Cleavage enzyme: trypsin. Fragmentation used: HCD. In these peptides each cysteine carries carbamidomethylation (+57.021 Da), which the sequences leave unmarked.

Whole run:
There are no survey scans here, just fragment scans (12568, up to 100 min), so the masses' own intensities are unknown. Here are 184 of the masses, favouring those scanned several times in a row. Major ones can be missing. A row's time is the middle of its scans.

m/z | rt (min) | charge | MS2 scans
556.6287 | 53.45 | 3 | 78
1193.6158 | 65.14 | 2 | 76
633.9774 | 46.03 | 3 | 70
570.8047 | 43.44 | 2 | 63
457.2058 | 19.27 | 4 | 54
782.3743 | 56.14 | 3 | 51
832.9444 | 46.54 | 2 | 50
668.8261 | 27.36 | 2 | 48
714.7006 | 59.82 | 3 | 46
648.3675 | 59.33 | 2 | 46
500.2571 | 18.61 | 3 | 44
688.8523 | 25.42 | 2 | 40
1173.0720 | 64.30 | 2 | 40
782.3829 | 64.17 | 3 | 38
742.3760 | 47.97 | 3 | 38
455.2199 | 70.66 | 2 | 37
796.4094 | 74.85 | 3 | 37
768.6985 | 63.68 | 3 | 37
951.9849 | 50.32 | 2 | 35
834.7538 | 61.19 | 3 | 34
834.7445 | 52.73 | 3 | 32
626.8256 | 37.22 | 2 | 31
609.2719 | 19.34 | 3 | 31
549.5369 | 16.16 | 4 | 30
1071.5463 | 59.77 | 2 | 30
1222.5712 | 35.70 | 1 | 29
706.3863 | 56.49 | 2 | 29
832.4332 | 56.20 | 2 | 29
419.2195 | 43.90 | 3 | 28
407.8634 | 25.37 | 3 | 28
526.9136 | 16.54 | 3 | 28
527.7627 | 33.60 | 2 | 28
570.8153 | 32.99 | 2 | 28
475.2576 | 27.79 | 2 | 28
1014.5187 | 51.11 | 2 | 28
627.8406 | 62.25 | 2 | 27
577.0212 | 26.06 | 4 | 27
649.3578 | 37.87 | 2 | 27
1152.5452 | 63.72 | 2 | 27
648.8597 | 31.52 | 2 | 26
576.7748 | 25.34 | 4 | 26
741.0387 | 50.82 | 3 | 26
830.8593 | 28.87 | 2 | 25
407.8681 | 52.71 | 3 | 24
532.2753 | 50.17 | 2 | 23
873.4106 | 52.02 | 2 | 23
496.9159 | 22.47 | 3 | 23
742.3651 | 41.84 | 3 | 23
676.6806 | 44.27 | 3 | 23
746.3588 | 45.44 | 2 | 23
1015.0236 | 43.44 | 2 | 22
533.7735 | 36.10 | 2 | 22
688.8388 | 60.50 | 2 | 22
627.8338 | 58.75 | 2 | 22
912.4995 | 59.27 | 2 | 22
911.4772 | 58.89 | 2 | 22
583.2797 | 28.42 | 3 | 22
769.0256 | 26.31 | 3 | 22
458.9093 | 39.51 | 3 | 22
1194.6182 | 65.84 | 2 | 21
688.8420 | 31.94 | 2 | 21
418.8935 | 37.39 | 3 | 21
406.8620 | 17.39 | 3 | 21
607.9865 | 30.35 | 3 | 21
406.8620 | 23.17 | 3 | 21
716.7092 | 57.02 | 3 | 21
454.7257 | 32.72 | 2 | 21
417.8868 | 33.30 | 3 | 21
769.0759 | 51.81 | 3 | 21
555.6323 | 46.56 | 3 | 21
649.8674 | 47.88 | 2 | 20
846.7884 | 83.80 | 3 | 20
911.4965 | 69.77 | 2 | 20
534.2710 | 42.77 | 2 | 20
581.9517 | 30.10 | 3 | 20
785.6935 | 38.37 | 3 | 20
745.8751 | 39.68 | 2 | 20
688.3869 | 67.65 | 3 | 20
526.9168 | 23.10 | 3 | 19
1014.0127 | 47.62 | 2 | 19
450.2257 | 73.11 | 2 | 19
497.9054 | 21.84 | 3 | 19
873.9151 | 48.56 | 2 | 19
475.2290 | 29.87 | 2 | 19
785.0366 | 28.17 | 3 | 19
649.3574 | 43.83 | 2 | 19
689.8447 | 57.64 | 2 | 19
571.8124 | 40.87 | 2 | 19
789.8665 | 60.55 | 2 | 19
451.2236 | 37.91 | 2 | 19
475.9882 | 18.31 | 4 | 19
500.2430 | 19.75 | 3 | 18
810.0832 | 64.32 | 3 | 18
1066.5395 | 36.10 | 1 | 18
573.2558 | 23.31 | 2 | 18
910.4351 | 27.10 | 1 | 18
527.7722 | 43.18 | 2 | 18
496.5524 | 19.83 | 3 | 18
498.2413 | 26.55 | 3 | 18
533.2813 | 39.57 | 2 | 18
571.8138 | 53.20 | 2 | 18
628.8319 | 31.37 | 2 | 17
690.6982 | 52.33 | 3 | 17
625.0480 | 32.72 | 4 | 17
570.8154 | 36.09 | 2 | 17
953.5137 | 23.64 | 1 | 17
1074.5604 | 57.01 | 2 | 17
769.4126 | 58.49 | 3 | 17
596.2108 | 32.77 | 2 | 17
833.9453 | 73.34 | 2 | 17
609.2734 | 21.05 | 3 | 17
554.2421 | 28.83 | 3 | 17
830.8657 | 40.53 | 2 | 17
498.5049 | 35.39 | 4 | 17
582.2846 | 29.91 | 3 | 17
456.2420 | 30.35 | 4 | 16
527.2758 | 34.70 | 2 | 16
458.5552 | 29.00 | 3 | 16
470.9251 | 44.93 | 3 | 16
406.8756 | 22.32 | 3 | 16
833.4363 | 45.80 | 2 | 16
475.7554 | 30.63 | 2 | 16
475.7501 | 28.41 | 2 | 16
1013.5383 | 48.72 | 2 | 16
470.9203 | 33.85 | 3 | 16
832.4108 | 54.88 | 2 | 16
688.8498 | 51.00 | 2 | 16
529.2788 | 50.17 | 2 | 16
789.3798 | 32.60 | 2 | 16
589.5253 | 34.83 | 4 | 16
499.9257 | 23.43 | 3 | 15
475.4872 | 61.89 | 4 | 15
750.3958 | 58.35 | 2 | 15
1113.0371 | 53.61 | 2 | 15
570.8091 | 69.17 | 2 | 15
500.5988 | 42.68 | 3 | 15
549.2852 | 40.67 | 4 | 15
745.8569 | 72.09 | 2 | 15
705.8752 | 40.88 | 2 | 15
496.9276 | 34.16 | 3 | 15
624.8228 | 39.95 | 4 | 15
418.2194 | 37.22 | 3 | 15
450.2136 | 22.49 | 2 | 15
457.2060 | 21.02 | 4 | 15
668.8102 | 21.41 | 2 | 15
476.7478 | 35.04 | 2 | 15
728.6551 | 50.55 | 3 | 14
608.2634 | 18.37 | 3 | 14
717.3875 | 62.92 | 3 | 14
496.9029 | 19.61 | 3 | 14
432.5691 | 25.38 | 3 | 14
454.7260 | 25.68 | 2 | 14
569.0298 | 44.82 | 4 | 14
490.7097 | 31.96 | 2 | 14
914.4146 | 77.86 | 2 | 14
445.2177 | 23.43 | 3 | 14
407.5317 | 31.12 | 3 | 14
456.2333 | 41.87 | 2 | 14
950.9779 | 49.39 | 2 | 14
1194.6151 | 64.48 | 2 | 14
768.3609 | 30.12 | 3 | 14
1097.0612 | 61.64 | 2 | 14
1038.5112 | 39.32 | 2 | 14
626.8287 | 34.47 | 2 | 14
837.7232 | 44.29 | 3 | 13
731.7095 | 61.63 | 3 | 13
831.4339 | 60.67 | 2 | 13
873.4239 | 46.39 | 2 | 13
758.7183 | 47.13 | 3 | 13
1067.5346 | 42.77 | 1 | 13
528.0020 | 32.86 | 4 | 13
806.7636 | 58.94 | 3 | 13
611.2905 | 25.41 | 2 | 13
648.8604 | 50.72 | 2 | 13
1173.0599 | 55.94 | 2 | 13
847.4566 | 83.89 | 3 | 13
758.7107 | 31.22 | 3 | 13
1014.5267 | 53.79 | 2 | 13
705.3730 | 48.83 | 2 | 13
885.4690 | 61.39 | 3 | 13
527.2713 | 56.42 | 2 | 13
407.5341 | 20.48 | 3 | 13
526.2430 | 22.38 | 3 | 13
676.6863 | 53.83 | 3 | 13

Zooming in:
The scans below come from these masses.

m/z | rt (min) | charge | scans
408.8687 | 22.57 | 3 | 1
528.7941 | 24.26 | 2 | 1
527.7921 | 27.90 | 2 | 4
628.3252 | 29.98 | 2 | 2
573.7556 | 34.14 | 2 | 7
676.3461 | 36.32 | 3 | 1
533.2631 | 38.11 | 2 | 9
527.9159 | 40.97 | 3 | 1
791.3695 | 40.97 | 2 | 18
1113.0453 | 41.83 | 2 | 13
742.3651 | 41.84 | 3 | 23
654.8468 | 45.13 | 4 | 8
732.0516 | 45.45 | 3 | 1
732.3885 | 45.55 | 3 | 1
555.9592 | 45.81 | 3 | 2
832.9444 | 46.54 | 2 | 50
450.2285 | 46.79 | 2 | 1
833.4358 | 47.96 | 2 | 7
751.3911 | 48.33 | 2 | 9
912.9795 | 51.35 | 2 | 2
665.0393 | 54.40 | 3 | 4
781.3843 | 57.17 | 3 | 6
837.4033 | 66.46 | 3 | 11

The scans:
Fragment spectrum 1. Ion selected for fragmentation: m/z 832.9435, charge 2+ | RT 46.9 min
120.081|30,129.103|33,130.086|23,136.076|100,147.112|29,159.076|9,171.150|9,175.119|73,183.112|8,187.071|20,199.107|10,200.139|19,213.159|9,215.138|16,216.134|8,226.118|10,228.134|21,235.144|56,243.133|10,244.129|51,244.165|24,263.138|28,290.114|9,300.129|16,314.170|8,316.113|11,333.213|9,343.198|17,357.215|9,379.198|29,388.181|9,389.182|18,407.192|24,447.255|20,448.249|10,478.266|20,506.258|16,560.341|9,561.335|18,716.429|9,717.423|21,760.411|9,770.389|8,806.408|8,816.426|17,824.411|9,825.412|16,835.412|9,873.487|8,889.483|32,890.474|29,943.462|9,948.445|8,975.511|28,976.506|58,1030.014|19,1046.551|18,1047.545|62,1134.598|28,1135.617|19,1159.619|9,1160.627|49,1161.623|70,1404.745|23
First choice: VYSGVLASGDGVINSVK (confidence 99%)
Annotated peaks: y1+ (147.112), y3+ (333.213), y4+ (447.255), y5+ (560.341), y7+ (716.429), y10+ (975.511), y11+ (1046.551), y12+ (1159.619), b2+ (263.138), b4+ (407.192), b5+ (506.258), y1-H2O+ (129.103), y1-NH3+ (130.086), b4-H2O+ (389.182), b9-H2O+ (816.426), a2+ (235.144), a4+ (379.198), a5+ (478.266), int. SGV-H2O (226.118), int. SGV (244.129), int. SGVL (357.215), Imm-Y (136.076)

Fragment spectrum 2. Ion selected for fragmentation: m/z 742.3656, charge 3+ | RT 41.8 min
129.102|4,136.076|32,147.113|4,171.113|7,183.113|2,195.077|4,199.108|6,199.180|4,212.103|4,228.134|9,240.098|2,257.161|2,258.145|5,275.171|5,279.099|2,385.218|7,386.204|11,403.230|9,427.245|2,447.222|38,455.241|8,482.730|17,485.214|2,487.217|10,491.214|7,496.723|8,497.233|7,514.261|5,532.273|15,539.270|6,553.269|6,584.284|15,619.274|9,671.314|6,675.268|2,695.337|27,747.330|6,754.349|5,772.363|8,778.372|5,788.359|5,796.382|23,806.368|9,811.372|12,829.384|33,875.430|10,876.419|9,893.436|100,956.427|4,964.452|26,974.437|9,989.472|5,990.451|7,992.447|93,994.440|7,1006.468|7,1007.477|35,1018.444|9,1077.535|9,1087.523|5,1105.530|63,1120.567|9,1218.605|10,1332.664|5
First choice: VAFHESTGYLLNPTYEQQK (confidence 99%)
Annotated peaks: y1+ (147.113), y2+ (275.171), y3+ (403.230), y4+ (532.273), y5+ (695.337), y6+ (796.382), y7+ (893.436), y7++ (447.222), y8+ (1007.477), y9+ (1120.567), b2+ (171.113), b4+ (455.241), b5+ (584.284), b6+ (671.314), b7+ (772.363), b8+ (829.384), b9+ (992.447), b9++ (496.723), b10+ (1105.530), b10++ (553.269), b11+ (1218.605), b12+ (1332.664), y1-H2O+ (129.102), y2-H2O+ (257.161), y2-NH3+ (258.145), y3-H2O+ (385.218), y3-NH3+ (386.204), y4-H2O+ (514.261), y6-H2O+ (778.372), y7-H2O+ (875.430), y7-NH3+ (876.419), y8-H2O+ (989.472), y8-NH3+ (990.451), b7-H2O+ (754.349), b8-H2O+ (811.372), b9-H2O+ (974.437), b10-H2O+ (1087.523), a4+ (427.245), a9+ (964.452), a10+ (1077.535), int. PT (199.108), int. NP (212.103), int. LN (228.134), int. AFHE (485.214), int. PTYE (491.214), int. PTYEQ (619.274), int. PTYEQQ (747.330), Imm-Y (136.076)

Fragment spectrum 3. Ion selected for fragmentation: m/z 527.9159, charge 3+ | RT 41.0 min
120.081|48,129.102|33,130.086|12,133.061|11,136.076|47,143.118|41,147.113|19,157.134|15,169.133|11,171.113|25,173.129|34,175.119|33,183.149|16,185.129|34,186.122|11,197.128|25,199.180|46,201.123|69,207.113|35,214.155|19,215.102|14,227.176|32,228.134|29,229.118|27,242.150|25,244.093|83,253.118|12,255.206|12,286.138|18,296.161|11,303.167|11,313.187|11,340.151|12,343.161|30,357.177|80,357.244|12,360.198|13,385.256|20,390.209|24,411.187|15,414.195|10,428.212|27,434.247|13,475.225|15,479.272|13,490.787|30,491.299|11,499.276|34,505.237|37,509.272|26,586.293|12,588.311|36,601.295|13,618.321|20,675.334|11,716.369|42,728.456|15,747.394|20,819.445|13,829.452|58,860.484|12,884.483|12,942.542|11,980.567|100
First choice: DIVYTENELDSQR (confidence 90%)
Annotated peaks: y1+ (175.119), y3+ (390.209), y4+ (505.237), y4++ (253.118), y5+ (618.321), b2+ (229.118), y5-NH3+ (601.295), a2+ (201.123), Imm-Y (136.076)

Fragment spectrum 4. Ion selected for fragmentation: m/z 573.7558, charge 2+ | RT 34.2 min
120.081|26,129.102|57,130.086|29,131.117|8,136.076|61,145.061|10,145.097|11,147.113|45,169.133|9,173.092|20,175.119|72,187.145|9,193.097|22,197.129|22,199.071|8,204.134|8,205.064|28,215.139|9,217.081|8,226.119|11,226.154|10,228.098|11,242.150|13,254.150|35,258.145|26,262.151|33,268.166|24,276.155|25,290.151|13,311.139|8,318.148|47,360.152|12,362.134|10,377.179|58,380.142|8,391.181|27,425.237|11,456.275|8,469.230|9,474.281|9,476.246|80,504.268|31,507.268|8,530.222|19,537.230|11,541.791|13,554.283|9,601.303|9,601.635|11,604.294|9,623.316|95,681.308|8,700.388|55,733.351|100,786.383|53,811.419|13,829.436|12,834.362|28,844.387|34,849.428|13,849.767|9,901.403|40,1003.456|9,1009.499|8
First choice: GSTDYFVSDR (confidence 99%)
Annotated peaks: y1+ (175.119), y2+ (290.151), y3+ (377.179), y4+ (476.246), y5+ (623.316), y6+ (786.383), y7+ (901.403), b2+ (145.061), y3-NH3+ (360.152), b3-H2O+ (228.098), Imm-F (120.081), Imm-Y (136.076)

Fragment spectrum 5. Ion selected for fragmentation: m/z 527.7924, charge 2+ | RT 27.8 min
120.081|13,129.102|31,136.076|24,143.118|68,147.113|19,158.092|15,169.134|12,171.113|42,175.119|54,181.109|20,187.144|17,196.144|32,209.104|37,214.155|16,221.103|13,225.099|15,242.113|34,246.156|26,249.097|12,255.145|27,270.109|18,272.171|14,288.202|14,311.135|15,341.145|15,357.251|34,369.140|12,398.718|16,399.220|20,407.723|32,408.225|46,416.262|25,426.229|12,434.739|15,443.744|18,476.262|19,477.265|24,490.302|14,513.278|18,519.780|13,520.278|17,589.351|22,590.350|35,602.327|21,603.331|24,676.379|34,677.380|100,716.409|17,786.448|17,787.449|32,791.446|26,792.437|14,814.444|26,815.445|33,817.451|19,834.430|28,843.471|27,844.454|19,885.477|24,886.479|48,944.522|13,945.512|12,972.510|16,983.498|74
First choice: AVAHSLGFPR (confidence 99%)
Annotated peaks: y1+ (175.119), y2+ (272.171), y4+ (476.262), y5+ (589.351), y6+ (676.379), b2+ (171.113), y1-NH3+ (158.092), y2-NH3+ (255.145), a2+ (143.118), a3+ (214.155), Imm-F (120.081)

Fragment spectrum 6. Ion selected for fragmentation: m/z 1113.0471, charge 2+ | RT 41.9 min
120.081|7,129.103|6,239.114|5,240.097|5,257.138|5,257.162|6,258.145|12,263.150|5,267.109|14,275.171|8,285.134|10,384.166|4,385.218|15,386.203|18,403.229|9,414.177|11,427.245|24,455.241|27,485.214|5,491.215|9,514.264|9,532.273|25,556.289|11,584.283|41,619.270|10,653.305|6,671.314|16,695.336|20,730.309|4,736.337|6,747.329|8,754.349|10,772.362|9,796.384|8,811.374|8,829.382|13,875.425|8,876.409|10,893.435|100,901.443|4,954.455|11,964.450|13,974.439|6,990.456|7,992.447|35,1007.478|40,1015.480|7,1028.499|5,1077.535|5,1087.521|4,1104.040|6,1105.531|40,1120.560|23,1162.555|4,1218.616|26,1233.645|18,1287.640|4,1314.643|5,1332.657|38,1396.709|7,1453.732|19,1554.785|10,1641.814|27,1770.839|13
Same neutral mass as scan 2, at another charge and at about the same time. The peaks in common include that scan's y2+, y3+, y4+, y5+, y6+, y7+, y8+ and y9+.
First choice: VAFHESTGYLLNPTYEQQK (confidence 99%)
Annotated peaks: y2+ (275.171), y3+ (403.229), y4+ (532.273), y5+ (695.336), y6+ (796.384), y7+ (893.435), y8+ (1007.478), y9+ (1120.560), y10+ (1233.645), y11+ (1396.709), y12+ (1453.732), y13+ (1554.785), y14+ (1641.814), y15+ (1770.839), y16++ (954.455), b4+ (455.241), b5+ (584.283), b6+ (671.314), b7+ (772.362), b8+ (829.382), b9+ (992.447), b10+ (1105.531), b11+ (1218.616), b12+ (1332.657), y1-H2O+ (129.103), y2-H2O+ (257.162), y2-NH3+ (258.145), y3-H2O+ (385.218), y3-NH3+ (386.203), y4-H2O+ (514.264), y7-H2O+ (875.425), y7-NH3+ (876.409), y8-NH3+ (990.456), b6-H2O+ (653.305), b7-H2O+ (754.349), b8-H2O+ (811.374), b9-H2O+ (974.439), b10-H2O+ (1087.521), b12-H2O+ (1314.643), a4+ (427.245), a5+ (556.289), a9+ (964.450), a10+ (1077.535), p-H2O++ (1104.040), int. HE-CO (239.114), int. FH-CO (257.138), int. HE (267.109), int. FH (285.134), int. FHE (414.177), int. AFHE (485.214), int. PTYE (491.215), int. PTYEQ (619.270), int. PTYEQQ (747.329), Imm-F (120.081)

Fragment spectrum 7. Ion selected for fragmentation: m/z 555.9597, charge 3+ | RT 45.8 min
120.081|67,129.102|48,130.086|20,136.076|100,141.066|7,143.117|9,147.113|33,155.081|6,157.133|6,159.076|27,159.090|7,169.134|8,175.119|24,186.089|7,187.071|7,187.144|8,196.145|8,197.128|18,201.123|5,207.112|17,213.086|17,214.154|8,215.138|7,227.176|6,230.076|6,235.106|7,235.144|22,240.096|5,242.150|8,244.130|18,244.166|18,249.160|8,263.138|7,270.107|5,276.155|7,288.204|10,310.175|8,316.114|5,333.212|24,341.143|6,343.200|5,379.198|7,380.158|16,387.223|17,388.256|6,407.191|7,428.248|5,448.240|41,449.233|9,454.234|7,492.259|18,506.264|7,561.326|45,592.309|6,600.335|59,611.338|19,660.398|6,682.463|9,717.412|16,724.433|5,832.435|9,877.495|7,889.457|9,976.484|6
Against scan 1, this peptide measures about 0.98 Da heavier. Shared peaks include that scan's b2+, b4+, b5+, y1+ and y3+. Shifted by that mass: that scan's y4+ to 448.240, y5+ to 561.326, y7+ to 717.412, y10+ to 976.484.
First choice: VYSGVLASGDGVIN[Deamidated]SVK (confidence 99%)
Annotated peaks: y1+ (147.113), y3+ (333.212), y4+ (448.240), y5+ (561.326), y6+ (660.398), y7+ (717.412), y8+ (832.435), y9+ (889.457), y10+ (976.484), b2+ (263.138), b4+ (407.191), b5+ (506.264), y1-H2O+ (129.102), y1-NH3+ (130.086), a2+ (235.144), a4+ (379.198), int. GDG (230.076), int. SGV (244.130), Imm-Y (136.076)

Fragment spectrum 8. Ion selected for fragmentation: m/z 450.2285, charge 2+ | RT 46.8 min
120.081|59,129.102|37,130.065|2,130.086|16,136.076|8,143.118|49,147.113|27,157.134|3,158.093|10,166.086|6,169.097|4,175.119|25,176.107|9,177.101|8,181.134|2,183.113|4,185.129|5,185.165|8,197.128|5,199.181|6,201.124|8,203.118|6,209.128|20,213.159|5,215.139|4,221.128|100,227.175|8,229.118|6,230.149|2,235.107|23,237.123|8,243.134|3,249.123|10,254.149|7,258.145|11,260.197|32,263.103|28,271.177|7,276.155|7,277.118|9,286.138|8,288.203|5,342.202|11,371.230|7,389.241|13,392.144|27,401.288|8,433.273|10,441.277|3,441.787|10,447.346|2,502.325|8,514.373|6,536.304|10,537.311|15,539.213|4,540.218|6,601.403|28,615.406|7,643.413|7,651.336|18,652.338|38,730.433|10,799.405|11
First choice: TFDFEIK (confidence 99%)
Annotated peaks: y1+ (147.113), y2+ (260.197), y3+ (389.241), y4+ (536.304), y5+ (651.336), b2+ (249.123), y1-H2O+ (129.102), y1-NH3+ (130.086), y3-H2O+ (371.230), a2+ (221.128), int. DFE (392.144), int. FDFE (539.213), Imm-F (120.081)

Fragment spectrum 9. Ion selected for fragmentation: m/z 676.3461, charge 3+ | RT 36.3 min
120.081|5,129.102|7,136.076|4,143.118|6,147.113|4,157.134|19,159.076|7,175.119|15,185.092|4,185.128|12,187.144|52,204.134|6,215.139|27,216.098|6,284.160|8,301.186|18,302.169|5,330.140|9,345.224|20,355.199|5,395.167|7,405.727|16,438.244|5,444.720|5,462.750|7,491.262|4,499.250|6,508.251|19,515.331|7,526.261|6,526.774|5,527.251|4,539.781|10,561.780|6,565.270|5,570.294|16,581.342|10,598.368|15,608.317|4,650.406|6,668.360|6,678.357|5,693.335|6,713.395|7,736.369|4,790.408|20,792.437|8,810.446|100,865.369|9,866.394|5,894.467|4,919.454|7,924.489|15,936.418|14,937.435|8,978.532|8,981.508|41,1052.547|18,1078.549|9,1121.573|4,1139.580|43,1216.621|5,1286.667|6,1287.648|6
First choice: HGEAIGQGDALNDVVLHPGK (confidence 90%)
Annotated peaks: y1+ (147.113), y2+ (204.134), y3+ (301.186), y4+ (438.244), y6+ (650.406), y9+ (978.532), b4+ (395.167), b5+ (508.251), b6+ (565.270), b7+ (693.335), b9+ (865.369), b10+ (936.418), y1-H2O+ (129.102), y3-NH3+ (284.160)

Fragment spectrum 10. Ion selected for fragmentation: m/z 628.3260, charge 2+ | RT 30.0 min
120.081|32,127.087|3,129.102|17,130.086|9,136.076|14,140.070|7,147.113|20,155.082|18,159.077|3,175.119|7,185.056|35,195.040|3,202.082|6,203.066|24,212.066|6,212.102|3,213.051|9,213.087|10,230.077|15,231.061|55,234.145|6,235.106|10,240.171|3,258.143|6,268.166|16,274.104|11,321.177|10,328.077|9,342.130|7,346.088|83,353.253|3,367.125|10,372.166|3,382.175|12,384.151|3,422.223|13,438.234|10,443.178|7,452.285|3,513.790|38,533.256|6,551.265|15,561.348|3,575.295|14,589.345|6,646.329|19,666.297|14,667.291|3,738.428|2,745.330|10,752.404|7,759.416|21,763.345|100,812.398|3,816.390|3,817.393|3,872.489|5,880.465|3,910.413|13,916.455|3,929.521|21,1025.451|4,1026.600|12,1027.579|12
First choice: DNPGLLAHYQK (confidence 99%)
Annotated peaks: y1+ (147.113), y3+ (438.234), y4+ (575.295), y5+ (646.329), y6+ (759.416), y8+ (929.521), y9++ (513.790), b2+ (230.077), b4+ (384.151), y1-H2O+ (129.102), y1-NH3+ (130.086), y2-NH3+ (258.143), b2-H2O+ (212.066), b2-NH3+ (213.051), b4-NH3+ (367.125), a2+ (202.082), int. PGL (268.166), int. AHY (372.166), int. PGLLA (452.285), int. PGLLAH (589.345), Imm-Y (136.076)

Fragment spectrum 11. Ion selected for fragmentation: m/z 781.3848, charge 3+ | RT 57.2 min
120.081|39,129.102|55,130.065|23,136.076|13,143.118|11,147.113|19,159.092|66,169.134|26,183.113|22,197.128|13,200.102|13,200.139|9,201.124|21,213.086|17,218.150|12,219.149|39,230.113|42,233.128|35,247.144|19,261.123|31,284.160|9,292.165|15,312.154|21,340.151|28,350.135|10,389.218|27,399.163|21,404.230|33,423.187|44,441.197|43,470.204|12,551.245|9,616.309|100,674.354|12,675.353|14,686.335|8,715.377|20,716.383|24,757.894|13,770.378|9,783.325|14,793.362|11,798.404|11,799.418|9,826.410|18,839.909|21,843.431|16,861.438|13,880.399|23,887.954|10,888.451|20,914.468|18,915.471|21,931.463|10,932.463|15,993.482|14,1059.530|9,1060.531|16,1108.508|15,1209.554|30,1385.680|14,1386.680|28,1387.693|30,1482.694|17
First choice: [Gln->pyro-Glu]-QEVTQPYKPSTWAQVPDWAK (confidence 99%)
Annotated peaks: y1+ (147.113), y2+ (218.150), y3+ (404.230), y5+ (616.309), y6+ (715.377), y7+ (843.431), y8+ (914.468), y12+ (1385.680), b3+ (340.151), b4+ (441.197), y1-H2O+ (129.102), y2-H2O+ (200.139), y2-NH3+ (201.124), y7-NH3+ (826.410), y17-NH3++ (993.482), b4-H2O+ (423.187), b5-H2O+ (551.245), b13-NH3+ (1482.694), a2+ (213.086), a3+ (312.154), int. PYK (389.218), int. PDW (399.163), int. PDWA (470.204), int. PYKPST (674.354), Imm-Y (136.076), Imm-W (159.092)

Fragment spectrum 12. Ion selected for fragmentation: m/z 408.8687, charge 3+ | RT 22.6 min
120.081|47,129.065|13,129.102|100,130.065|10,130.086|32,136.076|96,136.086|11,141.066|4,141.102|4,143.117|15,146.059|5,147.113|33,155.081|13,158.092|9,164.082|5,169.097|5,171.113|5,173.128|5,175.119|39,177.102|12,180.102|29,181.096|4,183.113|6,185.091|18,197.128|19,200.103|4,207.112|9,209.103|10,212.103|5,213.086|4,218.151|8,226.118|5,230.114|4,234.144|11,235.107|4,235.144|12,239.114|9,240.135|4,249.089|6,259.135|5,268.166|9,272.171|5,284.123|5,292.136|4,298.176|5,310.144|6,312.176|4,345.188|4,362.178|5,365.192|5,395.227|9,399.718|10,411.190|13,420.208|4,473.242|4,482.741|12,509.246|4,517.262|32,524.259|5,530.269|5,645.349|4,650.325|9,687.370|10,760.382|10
First choice: LM[Oxidation]GFDKPGESK (confidence 99%)
Annotated peaks: y1+ (147.113), y2+ (234.144), y4+ (420.208), y5+ (517.262), y5++ (259.135), y6+ (645.349), y7+ (760.382), y9++ (482.741), y1-H2O+ (129.102), y1-NH3+ (130.086), b2-CH4SO+ (197.128), int. PGE (284.123), Imm-F (120.081)

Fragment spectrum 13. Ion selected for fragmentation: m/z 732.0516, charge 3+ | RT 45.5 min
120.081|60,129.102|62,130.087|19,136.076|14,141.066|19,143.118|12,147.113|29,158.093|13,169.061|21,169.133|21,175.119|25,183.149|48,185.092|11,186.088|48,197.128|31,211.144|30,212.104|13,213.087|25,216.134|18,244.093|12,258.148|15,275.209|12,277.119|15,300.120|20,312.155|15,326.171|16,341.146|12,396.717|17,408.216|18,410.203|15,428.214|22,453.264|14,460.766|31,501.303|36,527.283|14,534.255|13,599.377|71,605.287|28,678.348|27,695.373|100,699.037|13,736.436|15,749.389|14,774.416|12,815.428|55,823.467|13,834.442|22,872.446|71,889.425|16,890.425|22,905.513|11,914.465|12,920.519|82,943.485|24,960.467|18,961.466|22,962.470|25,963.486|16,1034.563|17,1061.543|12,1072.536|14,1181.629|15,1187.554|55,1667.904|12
First choice: VPDSKPIFEFNPSHPLIEK (confidence 99%)
Annotated peaks: y1+ (147.113), y5+ (599.377), y6+ (736.436), y7+ (823.467), y8+ (920.519), y8++ (460.766), y9+ (1034.563), y10+ (1181.629), y14++ (834.442), y18+++ (699.037), b2+ (197.128), b3+ (312.155), b5+ (527.283), y1-H2O+ (129.102), y1-NH3+ (130.087), y2-H2O+ (258.148), a2+ (169.133), int. PDS (300.120), int. PDSK (428.214), Imm-F (120.081)

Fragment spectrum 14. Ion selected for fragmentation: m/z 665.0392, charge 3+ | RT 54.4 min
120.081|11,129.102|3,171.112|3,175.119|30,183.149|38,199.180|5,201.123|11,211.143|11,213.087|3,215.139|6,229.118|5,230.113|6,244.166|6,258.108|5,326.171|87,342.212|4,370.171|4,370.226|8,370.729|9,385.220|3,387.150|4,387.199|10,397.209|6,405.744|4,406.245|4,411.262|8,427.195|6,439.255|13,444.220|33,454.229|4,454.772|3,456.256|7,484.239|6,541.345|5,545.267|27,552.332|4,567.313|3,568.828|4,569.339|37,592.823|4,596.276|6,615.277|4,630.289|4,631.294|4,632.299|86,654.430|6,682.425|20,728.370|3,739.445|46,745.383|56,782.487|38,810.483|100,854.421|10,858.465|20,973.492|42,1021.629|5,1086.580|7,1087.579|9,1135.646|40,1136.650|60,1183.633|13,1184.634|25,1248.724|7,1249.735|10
First choice: RVEALIGAPIDIISTGPDR (confidence 99%)
Annotated peaks: y1+ (175.119), y3+ (387.199), y4+ (444.220), y5+ (545.267), y6+ (632.299), y7+ (745.383), y8+ (858.465), y9+ (973.492), y10+ (1086.580), y11+ (1183.633), b3+ (385.220), b4+ (456.256), b5+ (569.339), b6+ (682.425), b7+ (739.445), b7++ (370.226), b8+ (810.483), b8++ (405.744), b11+ (1135.646), b12+ (1248.724), y3-NH3+ (370.171), y4-NH3+ (427.195), y6-NH3+ (615.277), b2-NH3++ (120.081), a5+ (541.345), a6+ (654.430), a8+ (782.487), int. IG (171.112), int. PI-CO (183.149), int. IS (201.123), int. PI (211.143), int. PD (213.087), int. VE (229.118), int. PID (326.171), int. APID (397.209), int. PIDI (439.255), b8++ isotope (406.245), y10+ isotope (1087.579), b12+ isotope (1249.735)

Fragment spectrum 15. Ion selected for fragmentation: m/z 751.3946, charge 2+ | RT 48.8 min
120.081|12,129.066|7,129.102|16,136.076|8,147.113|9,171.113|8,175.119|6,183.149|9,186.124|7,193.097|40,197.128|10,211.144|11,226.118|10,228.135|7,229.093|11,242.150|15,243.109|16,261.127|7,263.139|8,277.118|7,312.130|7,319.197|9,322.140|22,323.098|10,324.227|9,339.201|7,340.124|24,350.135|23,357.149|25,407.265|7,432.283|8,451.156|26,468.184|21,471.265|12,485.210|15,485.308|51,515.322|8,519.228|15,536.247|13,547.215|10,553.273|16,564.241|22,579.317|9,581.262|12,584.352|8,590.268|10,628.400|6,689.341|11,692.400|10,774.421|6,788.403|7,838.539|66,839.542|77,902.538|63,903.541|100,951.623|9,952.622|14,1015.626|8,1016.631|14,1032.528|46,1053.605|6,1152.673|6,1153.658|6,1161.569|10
First choice: LGAVEPFVVAPCSR (confidence 90%)
Annotated peaks: y1+ (175.119), y4+ (519.228), y5+ (590.268), y6+ (689.341), y7+ (788.403), y9+ (1032.528), y10+ (1161.569), b2+ (171.113), b3+ (242.150), Imm-F (120.081)

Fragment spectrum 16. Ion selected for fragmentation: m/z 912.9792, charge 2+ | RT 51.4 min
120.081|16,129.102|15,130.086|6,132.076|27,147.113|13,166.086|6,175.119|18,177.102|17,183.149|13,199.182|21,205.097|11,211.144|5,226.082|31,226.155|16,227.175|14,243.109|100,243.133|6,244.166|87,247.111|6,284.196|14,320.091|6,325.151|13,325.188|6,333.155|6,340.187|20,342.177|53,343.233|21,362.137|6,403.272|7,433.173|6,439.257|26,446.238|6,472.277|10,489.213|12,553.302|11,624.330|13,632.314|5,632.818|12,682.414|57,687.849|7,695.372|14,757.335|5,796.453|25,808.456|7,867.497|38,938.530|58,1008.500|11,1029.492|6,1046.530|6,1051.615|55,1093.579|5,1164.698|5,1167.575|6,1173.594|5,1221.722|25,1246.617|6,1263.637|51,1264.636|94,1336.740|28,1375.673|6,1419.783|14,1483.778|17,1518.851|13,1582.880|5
First choice: NQVM[Oxidation]DGLLAANPIEVPK (confidence 99%)
Annotated peaks: y1+ (147.113), y2+ (244.166), y3+ (343.233), y4+ (472.277), y6+ (682.414), y7+ (796.453), y8+ (867.497), y9+ (938.530), y10+ (1051.615), y11+ (1164.698), y12+ (1221.722), y13+ (1336.740), y14+ (1483.778), b2+ (243.109), b3+ (342.177), b4+ (489.213), y1-H2O+ (129.102), y1-NH3+ (130.086), y2-H2O+ (226.155), y14-CH4SO+ (1419.783), y15-CH4SO+ (1518.851), b2-NH3+ (226.082), b3-NH3+ (325.151), int. PI-CO (183.149), int. LL-CO (199.182), int. PI (211.144), int. LL (227.175), int. IE (243.133), int. VM[Oxidation] (247.111), int. GLL (284.196), int. M[Oxidation]DG (320.091), int. NPI (325.188), int. PIE (340.187), int. VM[Oxidation]D (362.137), int. M[Oxidation]DGL (433.173), int. PIEV (439.257)

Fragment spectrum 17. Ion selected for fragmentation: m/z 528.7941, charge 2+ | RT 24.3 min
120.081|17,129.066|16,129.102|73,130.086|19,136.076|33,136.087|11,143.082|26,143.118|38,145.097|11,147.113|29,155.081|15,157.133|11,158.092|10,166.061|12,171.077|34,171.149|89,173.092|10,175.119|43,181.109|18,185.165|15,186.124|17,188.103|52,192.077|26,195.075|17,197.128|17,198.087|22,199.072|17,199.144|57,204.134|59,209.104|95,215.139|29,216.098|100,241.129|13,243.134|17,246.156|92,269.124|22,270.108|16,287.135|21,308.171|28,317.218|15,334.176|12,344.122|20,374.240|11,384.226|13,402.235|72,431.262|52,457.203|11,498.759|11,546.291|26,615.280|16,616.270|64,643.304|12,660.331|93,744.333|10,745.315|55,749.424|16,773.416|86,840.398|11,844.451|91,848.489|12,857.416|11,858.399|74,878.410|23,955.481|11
First choice: AHVAYIPTGK (confidence 99%)
Annotated peaks: y1+ (147.113), y2+ (204.134), y4+ (402.235), y7+ (749.424), y8+ (848.489), b2+ (209.104), b3+ (308.171), y1-H2O+ (129.102), y1-NH3+ (130.086), y2-H2O+ (186.124), y4-H2O+ (384.226), a2+ (181.109), Imm-Y (136.076)

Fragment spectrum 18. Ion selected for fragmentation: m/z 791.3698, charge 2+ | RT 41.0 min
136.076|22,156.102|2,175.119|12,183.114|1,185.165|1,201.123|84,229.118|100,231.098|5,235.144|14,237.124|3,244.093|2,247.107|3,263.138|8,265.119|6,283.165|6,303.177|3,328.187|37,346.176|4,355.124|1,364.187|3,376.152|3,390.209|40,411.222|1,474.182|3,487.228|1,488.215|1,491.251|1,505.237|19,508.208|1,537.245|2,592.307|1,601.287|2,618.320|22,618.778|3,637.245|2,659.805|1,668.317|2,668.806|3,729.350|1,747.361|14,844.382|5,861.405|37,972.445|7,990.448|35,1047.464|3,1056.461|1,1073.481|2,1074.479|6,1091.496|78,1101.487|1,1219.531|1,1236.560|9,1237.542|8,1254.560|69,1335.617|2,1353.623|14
Same neutral mass as scan 3, in a different charge state and at about the same time. Shared peaks include scan 3's b2+, y1+, y3+, y4+ and y5+.
First choice: DIVYTENELDSQR (confidence 99%)
Annotated peaks: y1+ (175.119), y2+ (303.177), y3+ (390.209), y4+ (505.237), y5+ (618.320), y6+ (747.361), y7+ (861.405), y8+ (990.448), y9+ (1091.496), y10+ (1254.560), y11+ (1353.623), b2+ (229.118), b3+ (328.187), b4+ (491.251), y4-H2O+ (487.228), y6-H2O+ (729.350), y7-NH3+ (844.382), y8-H2O+ (972.445), y9-H2O+ (1073.481), y9-NH3+ (1074.479), y9-H2O++ (537.245), y10-NH3+ (1237.542), y10-H2O++ (618.778), y11-H2O+ (1335.617), y11-H2O++ (668.317), y11-NH3++ (668.806), a2+ (201.123), int. TE (231.098), int. VY-CO (235.144), int. YT-CO (237.124), int. EN (244.093), int. YT-H2O (247.107), int. VY (263.138), int. YT (265.119), int. VYT-H2O (346.176), int. VYT (364.187), int. TENE (474.182), Imm-Y (136.076)

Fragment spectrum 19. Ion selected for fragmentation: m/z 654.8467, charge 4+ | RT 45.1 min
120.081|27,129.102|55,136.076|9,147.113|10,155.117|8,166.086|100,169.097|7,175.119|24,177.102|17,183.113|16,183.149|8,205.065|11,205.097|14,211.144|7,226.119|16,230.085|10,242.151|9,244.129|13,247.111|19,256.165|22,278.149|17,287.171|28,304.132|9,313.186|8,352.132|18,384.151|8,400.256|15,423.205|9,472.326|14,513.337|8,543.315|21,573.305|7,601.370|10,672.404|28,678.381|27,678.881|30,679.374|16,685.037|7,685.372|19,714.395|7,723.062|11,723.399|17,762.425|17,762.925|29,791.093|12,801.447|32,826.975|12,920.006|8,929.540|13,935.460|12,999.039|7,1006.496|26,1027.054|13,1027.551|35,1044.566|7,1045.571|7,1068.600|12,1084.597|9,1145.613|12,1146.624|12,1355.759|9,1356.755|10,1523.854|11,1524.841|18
First choice: VM[Oxidation]GFIGGTADKPAPITDKEAEAILR (confidence 99%)
Annotated peaks: y1+ (175.119), y4+ (472.326), y5+ (601.370), y6+ (672.404), y7+ (801.447), y8+ (929.540), y9+ (1044.566), y10+ (1145.613), y10++ (573.305), y12+ (1355.759), y12++ (678.381), y14+ (1523.854), y14++ (762.425), y20++ (1027.054), y20+++ (685.037), b2+ (247.111), b3+ (304.132), y9-NH3+ (1027.551), b2-CH4SO+ (183.113), int. M[Oxidation]GF (352.132), Imm-F (120.081), y12++ isotope (678.881), y14++ isotope (762.925), y9+ isotope (1045.571), y10+ isotope (1146.624), y12+ isotope (1356.755)

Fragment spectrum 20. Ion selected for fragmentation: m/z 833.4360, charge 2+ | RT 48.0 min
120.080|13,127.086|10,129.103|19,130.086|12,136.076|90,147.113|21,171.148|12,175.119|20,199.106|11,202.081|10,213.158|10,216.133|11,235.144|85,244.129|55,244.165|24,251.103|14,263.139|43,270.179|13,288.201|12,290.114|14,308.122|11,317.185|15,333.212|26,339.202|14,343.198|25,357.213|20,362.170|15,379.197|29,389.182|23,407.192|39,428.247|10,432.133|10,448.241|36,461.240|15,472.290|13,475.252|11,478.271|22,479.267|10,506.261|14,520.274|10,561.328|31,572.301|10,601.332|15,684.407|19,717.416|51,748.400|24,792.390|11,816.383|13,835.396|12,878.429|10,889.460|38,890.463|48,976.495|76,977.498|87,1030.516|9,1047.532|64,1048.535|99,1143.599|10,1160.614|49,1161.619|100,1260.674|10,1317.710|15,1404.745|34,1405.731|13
Same neutral mass as scan 7, in a different charge state, but 2 min later. The peaks in common include scan 7's b5+, y1+, y3+, y4+, y5+, y7+, y9+ and y10+.
First choice: VYSGVLASGDGVIN[Deamidated]SVK (confidence 99%)
Annotated peaks: y1+ (147.113), y3+ (333.212), y4+ (448.241), y5+ (561.328), y7+ (717.416), y9+ (889.460), y10+ (976.495), y11+ (1047.532), y12+ (1160.614), b2+ (263.139), b4+ (407.192), b5+ (506.261), y1-H2O+ (129.103), y1-NH3+ (130.086), y12-NH3+ (1143.599), y12-NH3++ (572.301), b4-H2O+ (389.182), b6-H2O+ (601.332), a2+ (235.144), a4+ (379.197), int. VL (213.158), int. SGV (244.129), int. YS (251.103), int. GVL (270.179), int. YSG-H2O (290.114), int. YSG (308.122), int. SGVL (357.213), Imm-Y (136.076), y10+ isotope (977.498)

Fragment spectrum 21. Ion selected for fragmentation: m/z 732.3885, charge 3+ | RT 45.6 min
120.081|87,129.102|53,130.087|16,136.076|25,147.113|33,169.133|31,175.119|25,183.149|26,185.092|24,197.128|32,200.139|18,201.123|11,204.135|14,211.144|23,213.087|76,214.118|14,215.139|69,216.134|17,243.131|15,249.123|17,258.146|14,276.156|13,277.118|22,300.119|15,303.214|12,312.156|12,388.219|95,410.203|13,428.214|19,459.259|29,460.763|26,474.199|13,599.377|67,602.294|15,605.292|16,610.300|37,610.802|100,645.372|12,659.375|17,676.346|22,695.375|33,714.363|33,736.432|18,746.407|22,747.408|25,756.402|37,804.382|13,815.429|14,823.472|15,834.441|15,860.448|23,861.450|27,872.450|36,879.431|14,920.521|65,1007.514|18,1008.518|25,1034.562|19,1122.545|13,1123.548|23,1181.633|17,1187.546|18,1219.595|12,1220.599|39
First choice: VPDSKPIFEFNPSHPLIEK at M+1 (confidence 99%)
Annotated peaks: y1+ (147.113), y2+ (276.156), y5+ (599.377), y6+ (736.432), y7+ (823.472), y8+ (920.521), y8++ (460.763), y9+ (1034.562), y10+ (1181.633), y14++ (834.441), b2+ (197.128), b3+ (312.156), y1-H2O+ (129.102), y1-NH3+ (130.087), y2-H2O+ (258.146), a2+ (169.133), int. PDS (300.119), int. PDSK (428.214), int. PSHPLI (645.372), Imm-F (120.081)

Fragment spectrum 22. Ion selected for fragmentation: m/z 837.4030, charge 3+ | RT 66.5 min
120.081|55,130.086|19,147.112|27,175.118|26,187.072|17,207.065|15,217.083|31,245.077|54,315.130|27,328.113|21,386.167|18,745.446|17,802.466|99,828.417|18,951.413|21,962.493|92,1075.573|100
First choice: DETETDLFGEQAVLCGGTVELVK (confidence 90%)
Annotated peaks: y1+ (147.112), y7+ (745.446), y8+ (802.466), y9+ (962.493), y10+ (1075.573), b2+ (245.077), y1-NH3+ (130.086), b3-H2O+ (328.113), a2+ (217.083), int. GE (187.072), int. GEQ (315.130), int. GEQA (386.167), Imm-F (120.081)

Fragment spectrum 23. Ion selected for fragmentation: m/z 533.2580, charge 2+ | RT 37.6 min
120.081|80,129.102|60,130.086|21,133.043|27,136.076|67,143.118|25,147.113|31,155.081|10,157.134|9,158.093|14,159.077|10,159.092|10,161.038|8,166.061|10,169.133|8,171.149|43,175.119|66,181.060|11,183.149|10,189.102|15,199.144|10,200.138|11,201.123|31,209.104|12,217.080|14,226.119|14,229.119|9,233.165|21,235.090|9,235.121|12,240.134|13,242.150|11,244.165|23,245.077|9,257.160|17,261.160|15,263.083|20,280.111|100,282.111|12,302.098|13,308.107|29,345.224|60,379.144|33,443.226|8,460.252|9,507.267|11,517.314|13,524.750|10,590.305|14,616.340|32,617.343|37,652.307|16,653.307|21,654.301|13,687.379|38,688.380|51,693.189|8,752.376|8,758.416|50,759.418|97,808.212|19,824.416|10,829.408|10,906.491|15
First choice: CFAAGVDGLR (confidence 99%)
Annotated peaks: y1+ (175.119), y3+ (345.224), y4+ (460.252), y6+ (616.340), y7+ (687.379), y8+ (758.416), b2+ (308.107), b3+ (379.144), y1-NH3+ (158.093), y4-NH3+ (443.226), a1+ (133.043), a2+ (280.111), p-NH3++ (524.750), Imm-F (120.081)

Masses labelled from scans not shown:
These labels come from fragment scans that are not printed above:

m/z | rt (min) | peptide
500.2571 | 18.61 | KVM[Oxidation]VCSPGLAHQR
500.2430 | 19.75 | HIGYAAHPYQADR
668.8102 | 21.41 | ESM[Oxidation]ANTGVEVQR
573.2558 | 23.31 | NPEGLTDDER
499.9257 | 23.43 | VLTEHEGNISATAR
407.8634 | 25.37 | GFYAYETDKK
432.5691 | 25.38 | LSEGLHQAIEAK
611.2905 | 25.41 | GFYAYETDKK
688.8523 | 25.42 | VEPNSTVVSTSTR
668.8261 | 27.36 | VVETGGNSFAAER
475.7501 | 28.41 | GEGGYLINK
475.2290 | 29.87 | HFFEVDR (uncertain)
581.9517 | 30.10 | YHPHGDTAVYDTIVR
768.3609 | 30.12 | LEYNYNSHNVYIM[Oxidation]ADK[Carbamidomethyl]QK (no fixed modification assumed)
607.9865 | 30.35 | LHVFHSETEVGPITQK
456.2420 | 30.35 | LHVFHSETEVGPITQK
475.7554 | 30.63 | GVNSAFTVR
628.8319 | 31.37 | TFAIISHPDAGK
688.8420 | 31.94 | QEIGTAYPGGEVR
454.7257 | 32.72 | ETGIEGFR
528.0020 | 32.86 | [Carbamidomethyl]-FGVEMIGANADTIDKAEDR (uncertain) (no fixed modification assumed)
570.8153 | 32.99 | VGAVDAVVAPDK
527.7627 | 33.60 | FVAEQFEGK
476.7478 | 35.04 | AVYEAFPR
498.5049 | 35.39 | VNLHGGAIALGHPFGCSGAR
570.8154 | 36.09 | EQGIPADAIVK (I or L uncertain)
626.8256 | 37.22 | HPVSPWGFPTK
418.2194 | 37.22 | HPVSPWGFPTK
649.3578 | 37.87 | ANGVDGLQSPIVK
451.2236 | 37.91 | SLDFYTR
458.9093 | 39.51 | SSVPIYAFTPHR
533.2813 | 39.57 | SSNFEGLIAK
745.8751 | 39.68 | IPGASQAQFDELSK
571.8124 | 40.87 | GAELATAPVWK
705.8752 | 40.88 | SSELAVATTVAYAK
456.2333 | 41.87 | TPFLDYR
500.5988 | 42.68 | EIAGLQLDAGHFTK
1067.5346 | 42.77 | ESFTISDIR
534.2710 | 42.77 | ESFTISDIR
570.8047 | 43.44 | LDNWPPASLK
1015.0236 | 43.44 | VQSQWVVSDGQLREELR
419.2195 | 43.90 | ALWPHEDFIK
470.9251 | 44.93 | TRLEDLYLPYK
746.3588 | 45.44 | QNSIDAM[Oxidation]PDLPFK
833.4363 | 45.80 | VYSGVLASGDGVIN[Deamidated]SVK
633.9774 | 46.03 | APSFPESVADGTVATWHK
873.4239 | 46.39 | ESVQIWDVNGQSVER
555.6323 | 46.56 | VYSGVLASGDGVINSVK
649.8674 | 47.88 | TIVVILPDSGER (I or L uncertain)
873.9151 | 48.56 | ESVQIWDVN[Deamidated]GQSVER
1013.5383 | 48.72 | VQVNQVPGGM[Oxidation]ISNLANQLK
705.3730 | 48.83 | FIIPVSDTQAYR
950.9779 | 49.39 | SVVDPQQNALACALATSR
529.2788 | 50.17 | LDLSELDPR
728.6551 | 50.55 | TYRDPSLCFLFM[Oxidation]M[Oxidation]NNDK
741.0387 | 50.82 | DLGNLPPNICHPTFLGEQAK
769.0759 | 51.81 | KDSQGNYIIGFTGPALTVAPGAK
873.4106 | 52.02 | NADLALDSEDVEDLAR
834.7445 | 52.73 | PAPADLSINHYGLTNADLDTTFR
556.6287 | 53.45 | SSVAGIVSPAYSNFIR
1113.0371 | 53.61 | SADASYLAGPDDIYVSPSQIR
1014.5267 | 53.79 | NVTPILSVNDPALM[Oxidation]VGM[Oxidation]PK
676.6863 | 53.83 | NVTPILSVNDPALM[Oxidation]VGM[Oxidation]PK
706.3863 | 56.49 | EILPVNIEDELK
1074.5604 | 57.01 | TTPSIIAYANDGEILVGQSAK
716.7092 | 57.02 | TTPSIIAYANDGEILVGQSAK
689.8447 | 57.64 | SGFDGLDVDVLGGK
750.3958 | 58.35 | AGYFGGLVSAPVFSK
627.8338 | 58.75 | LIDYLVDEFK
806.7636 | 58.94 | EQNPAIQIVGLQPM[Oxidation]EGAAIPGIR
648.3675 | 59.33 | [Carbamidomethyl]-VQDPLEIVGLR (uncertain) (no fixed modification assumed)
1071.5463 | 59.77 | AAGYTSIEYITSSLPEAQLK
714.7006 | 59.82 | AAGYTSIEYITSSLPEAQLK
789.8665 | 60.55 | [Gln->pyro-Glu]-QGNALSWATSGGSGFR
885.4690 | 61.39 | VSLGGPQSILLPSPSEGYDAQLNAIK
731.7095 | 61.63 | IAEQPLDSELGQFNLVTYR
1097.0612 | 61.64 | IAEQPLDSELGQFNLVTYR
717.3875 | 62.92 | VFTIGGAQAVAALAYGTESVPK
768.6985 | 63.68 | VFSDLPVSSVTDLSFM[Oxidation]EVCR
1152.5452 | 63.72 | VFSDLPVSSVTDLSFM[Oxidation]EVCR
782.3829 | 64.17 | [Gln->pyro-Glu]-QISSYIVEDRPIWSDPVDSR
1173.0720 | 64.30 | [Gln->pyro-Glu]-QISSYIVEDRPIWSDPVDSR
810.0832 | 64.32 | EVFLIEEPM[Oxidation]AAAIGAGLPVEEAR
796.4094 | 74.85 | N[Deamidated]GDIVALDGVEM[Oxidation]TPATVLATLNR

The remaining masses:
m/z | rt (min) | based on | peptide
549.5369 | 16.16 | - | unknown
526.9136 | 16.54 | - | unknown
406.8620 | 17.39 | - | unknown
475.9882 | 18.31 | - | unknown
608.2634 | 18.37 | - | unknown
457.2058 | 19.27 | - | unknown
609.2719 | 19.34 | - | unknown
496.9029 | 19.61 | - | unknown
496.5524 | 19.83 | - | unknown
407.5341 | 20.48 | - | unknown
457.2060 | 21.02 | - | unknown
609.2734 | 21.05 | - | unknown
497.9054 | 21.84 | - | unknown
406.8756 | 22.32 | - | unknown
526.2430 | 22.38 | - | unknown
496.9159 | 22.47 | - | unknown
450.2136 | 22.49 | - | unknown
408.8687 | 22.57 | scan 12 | LM[Oxidation]GFDKPGESK
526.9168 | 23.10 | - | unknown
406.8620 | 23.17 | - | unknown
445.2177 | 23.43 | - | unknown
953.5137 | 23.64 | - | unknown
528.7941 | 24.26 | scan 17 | AHVAYIPTGK
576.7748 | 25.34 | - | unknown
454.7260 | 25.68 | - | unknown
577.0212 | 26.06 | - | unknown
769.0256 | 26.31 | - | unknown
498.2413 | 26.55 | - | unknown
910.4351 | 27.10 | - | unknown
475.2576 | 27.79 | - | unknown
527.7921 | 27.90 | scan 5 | AVAHSLGFPR
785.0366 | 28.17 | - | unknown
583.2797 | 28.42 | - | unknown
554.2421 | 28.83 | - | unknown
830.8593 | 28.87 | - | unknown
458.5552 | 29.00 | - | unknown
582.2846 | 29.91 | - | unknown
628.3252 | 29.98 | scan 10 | DNPGLLAHYQK
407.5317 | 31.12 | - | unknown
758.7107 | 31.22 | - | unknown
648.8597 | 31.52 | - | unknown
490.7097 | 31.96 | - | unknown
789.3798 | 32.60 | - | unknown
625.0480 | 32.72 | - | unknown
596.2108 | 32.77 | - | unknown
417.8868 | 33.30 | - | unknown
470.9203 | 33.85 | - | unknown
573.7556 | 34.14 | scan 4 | GSTDYFVSDR
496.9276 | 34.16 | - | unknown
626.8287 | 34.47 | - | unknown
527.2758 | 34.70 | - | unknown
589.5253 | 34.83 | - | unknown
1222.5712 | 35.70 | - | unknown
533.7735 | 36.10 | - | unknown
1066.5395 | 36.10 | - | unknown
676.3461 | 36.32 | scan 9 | HGEAIGQGDALNDVVLHPGK
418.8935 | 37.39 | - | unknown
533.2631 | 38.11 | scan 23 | CFAAGVDGLR
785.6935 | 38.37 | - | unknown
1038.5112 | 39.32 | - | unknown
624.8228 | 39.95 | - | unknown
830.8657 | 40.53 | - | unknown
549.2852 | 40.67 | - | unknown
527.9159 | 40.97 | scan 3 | DIVYTENELDSQR
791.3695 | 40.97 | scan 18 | DIVYTENELDSQR
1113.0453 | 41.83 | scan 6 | VAFHESTGYLLNPTYEQQK
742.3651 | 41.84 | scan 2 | VAFHESTGYLLNPTYEQQK
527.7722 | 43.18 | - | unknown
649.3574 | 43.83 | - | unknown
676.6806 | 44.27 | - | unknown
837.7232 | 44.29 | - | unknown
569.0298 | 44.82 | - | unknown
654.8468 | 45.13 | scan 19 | VM[Oxidation]GFIGGTADKPAPITDKEAEAILR
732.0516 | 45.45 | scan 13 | VPDSKPIFEFNPSHPLIEK
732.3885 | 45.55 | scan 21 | VPDSKPIFEFNPSHPLIEK at M+1
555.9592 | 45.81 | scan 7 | VYSGVLASGDGVIN[Deamidated]SVK
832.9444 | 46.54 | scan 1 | VYSGVLASGDGVINSVK
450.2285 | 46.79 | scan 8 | TFDFEIK
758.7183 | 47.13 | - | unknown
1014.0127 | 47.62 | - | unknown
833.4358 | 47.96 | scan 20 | VYSGVLASGDGVIN[Deamidated]SVK
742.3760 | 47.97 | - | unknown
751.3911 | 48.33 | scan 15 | LGAVEPFVVAPCSR
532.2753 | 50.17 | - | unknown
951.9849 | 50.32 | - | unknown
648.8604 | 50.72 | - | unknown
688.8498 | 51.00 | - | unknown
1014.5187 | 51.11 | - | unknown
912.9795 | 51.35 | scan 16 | NQVM[Oxidation]DGLLAANPIEVPK
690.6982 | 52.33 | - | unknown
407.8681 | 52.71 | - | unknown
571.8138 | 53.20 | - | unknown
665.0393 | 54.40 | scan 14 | RVEALIGAPIDIISTGPDR
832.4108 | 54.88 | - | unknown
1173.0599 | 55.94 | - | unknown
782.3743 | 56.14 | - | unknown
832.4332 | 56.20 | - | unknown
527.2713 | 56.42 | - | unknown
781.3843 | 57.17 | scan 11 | [Gln->pyro-Glu]-QEVTQPYKPSTWAQVPDWAK
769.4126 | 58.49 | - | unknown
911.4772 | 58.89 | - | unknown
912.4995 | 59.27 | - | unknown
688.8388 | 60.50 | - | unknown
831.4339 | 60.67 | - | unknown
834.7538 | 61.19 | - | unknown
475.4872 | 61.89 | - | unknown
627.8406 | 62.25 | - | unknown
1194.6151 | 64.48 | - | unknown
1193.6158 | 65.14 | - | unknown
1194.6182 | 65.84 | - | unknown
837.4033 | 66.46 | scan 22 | DETETDLFGEQAVLCGGTVELVK
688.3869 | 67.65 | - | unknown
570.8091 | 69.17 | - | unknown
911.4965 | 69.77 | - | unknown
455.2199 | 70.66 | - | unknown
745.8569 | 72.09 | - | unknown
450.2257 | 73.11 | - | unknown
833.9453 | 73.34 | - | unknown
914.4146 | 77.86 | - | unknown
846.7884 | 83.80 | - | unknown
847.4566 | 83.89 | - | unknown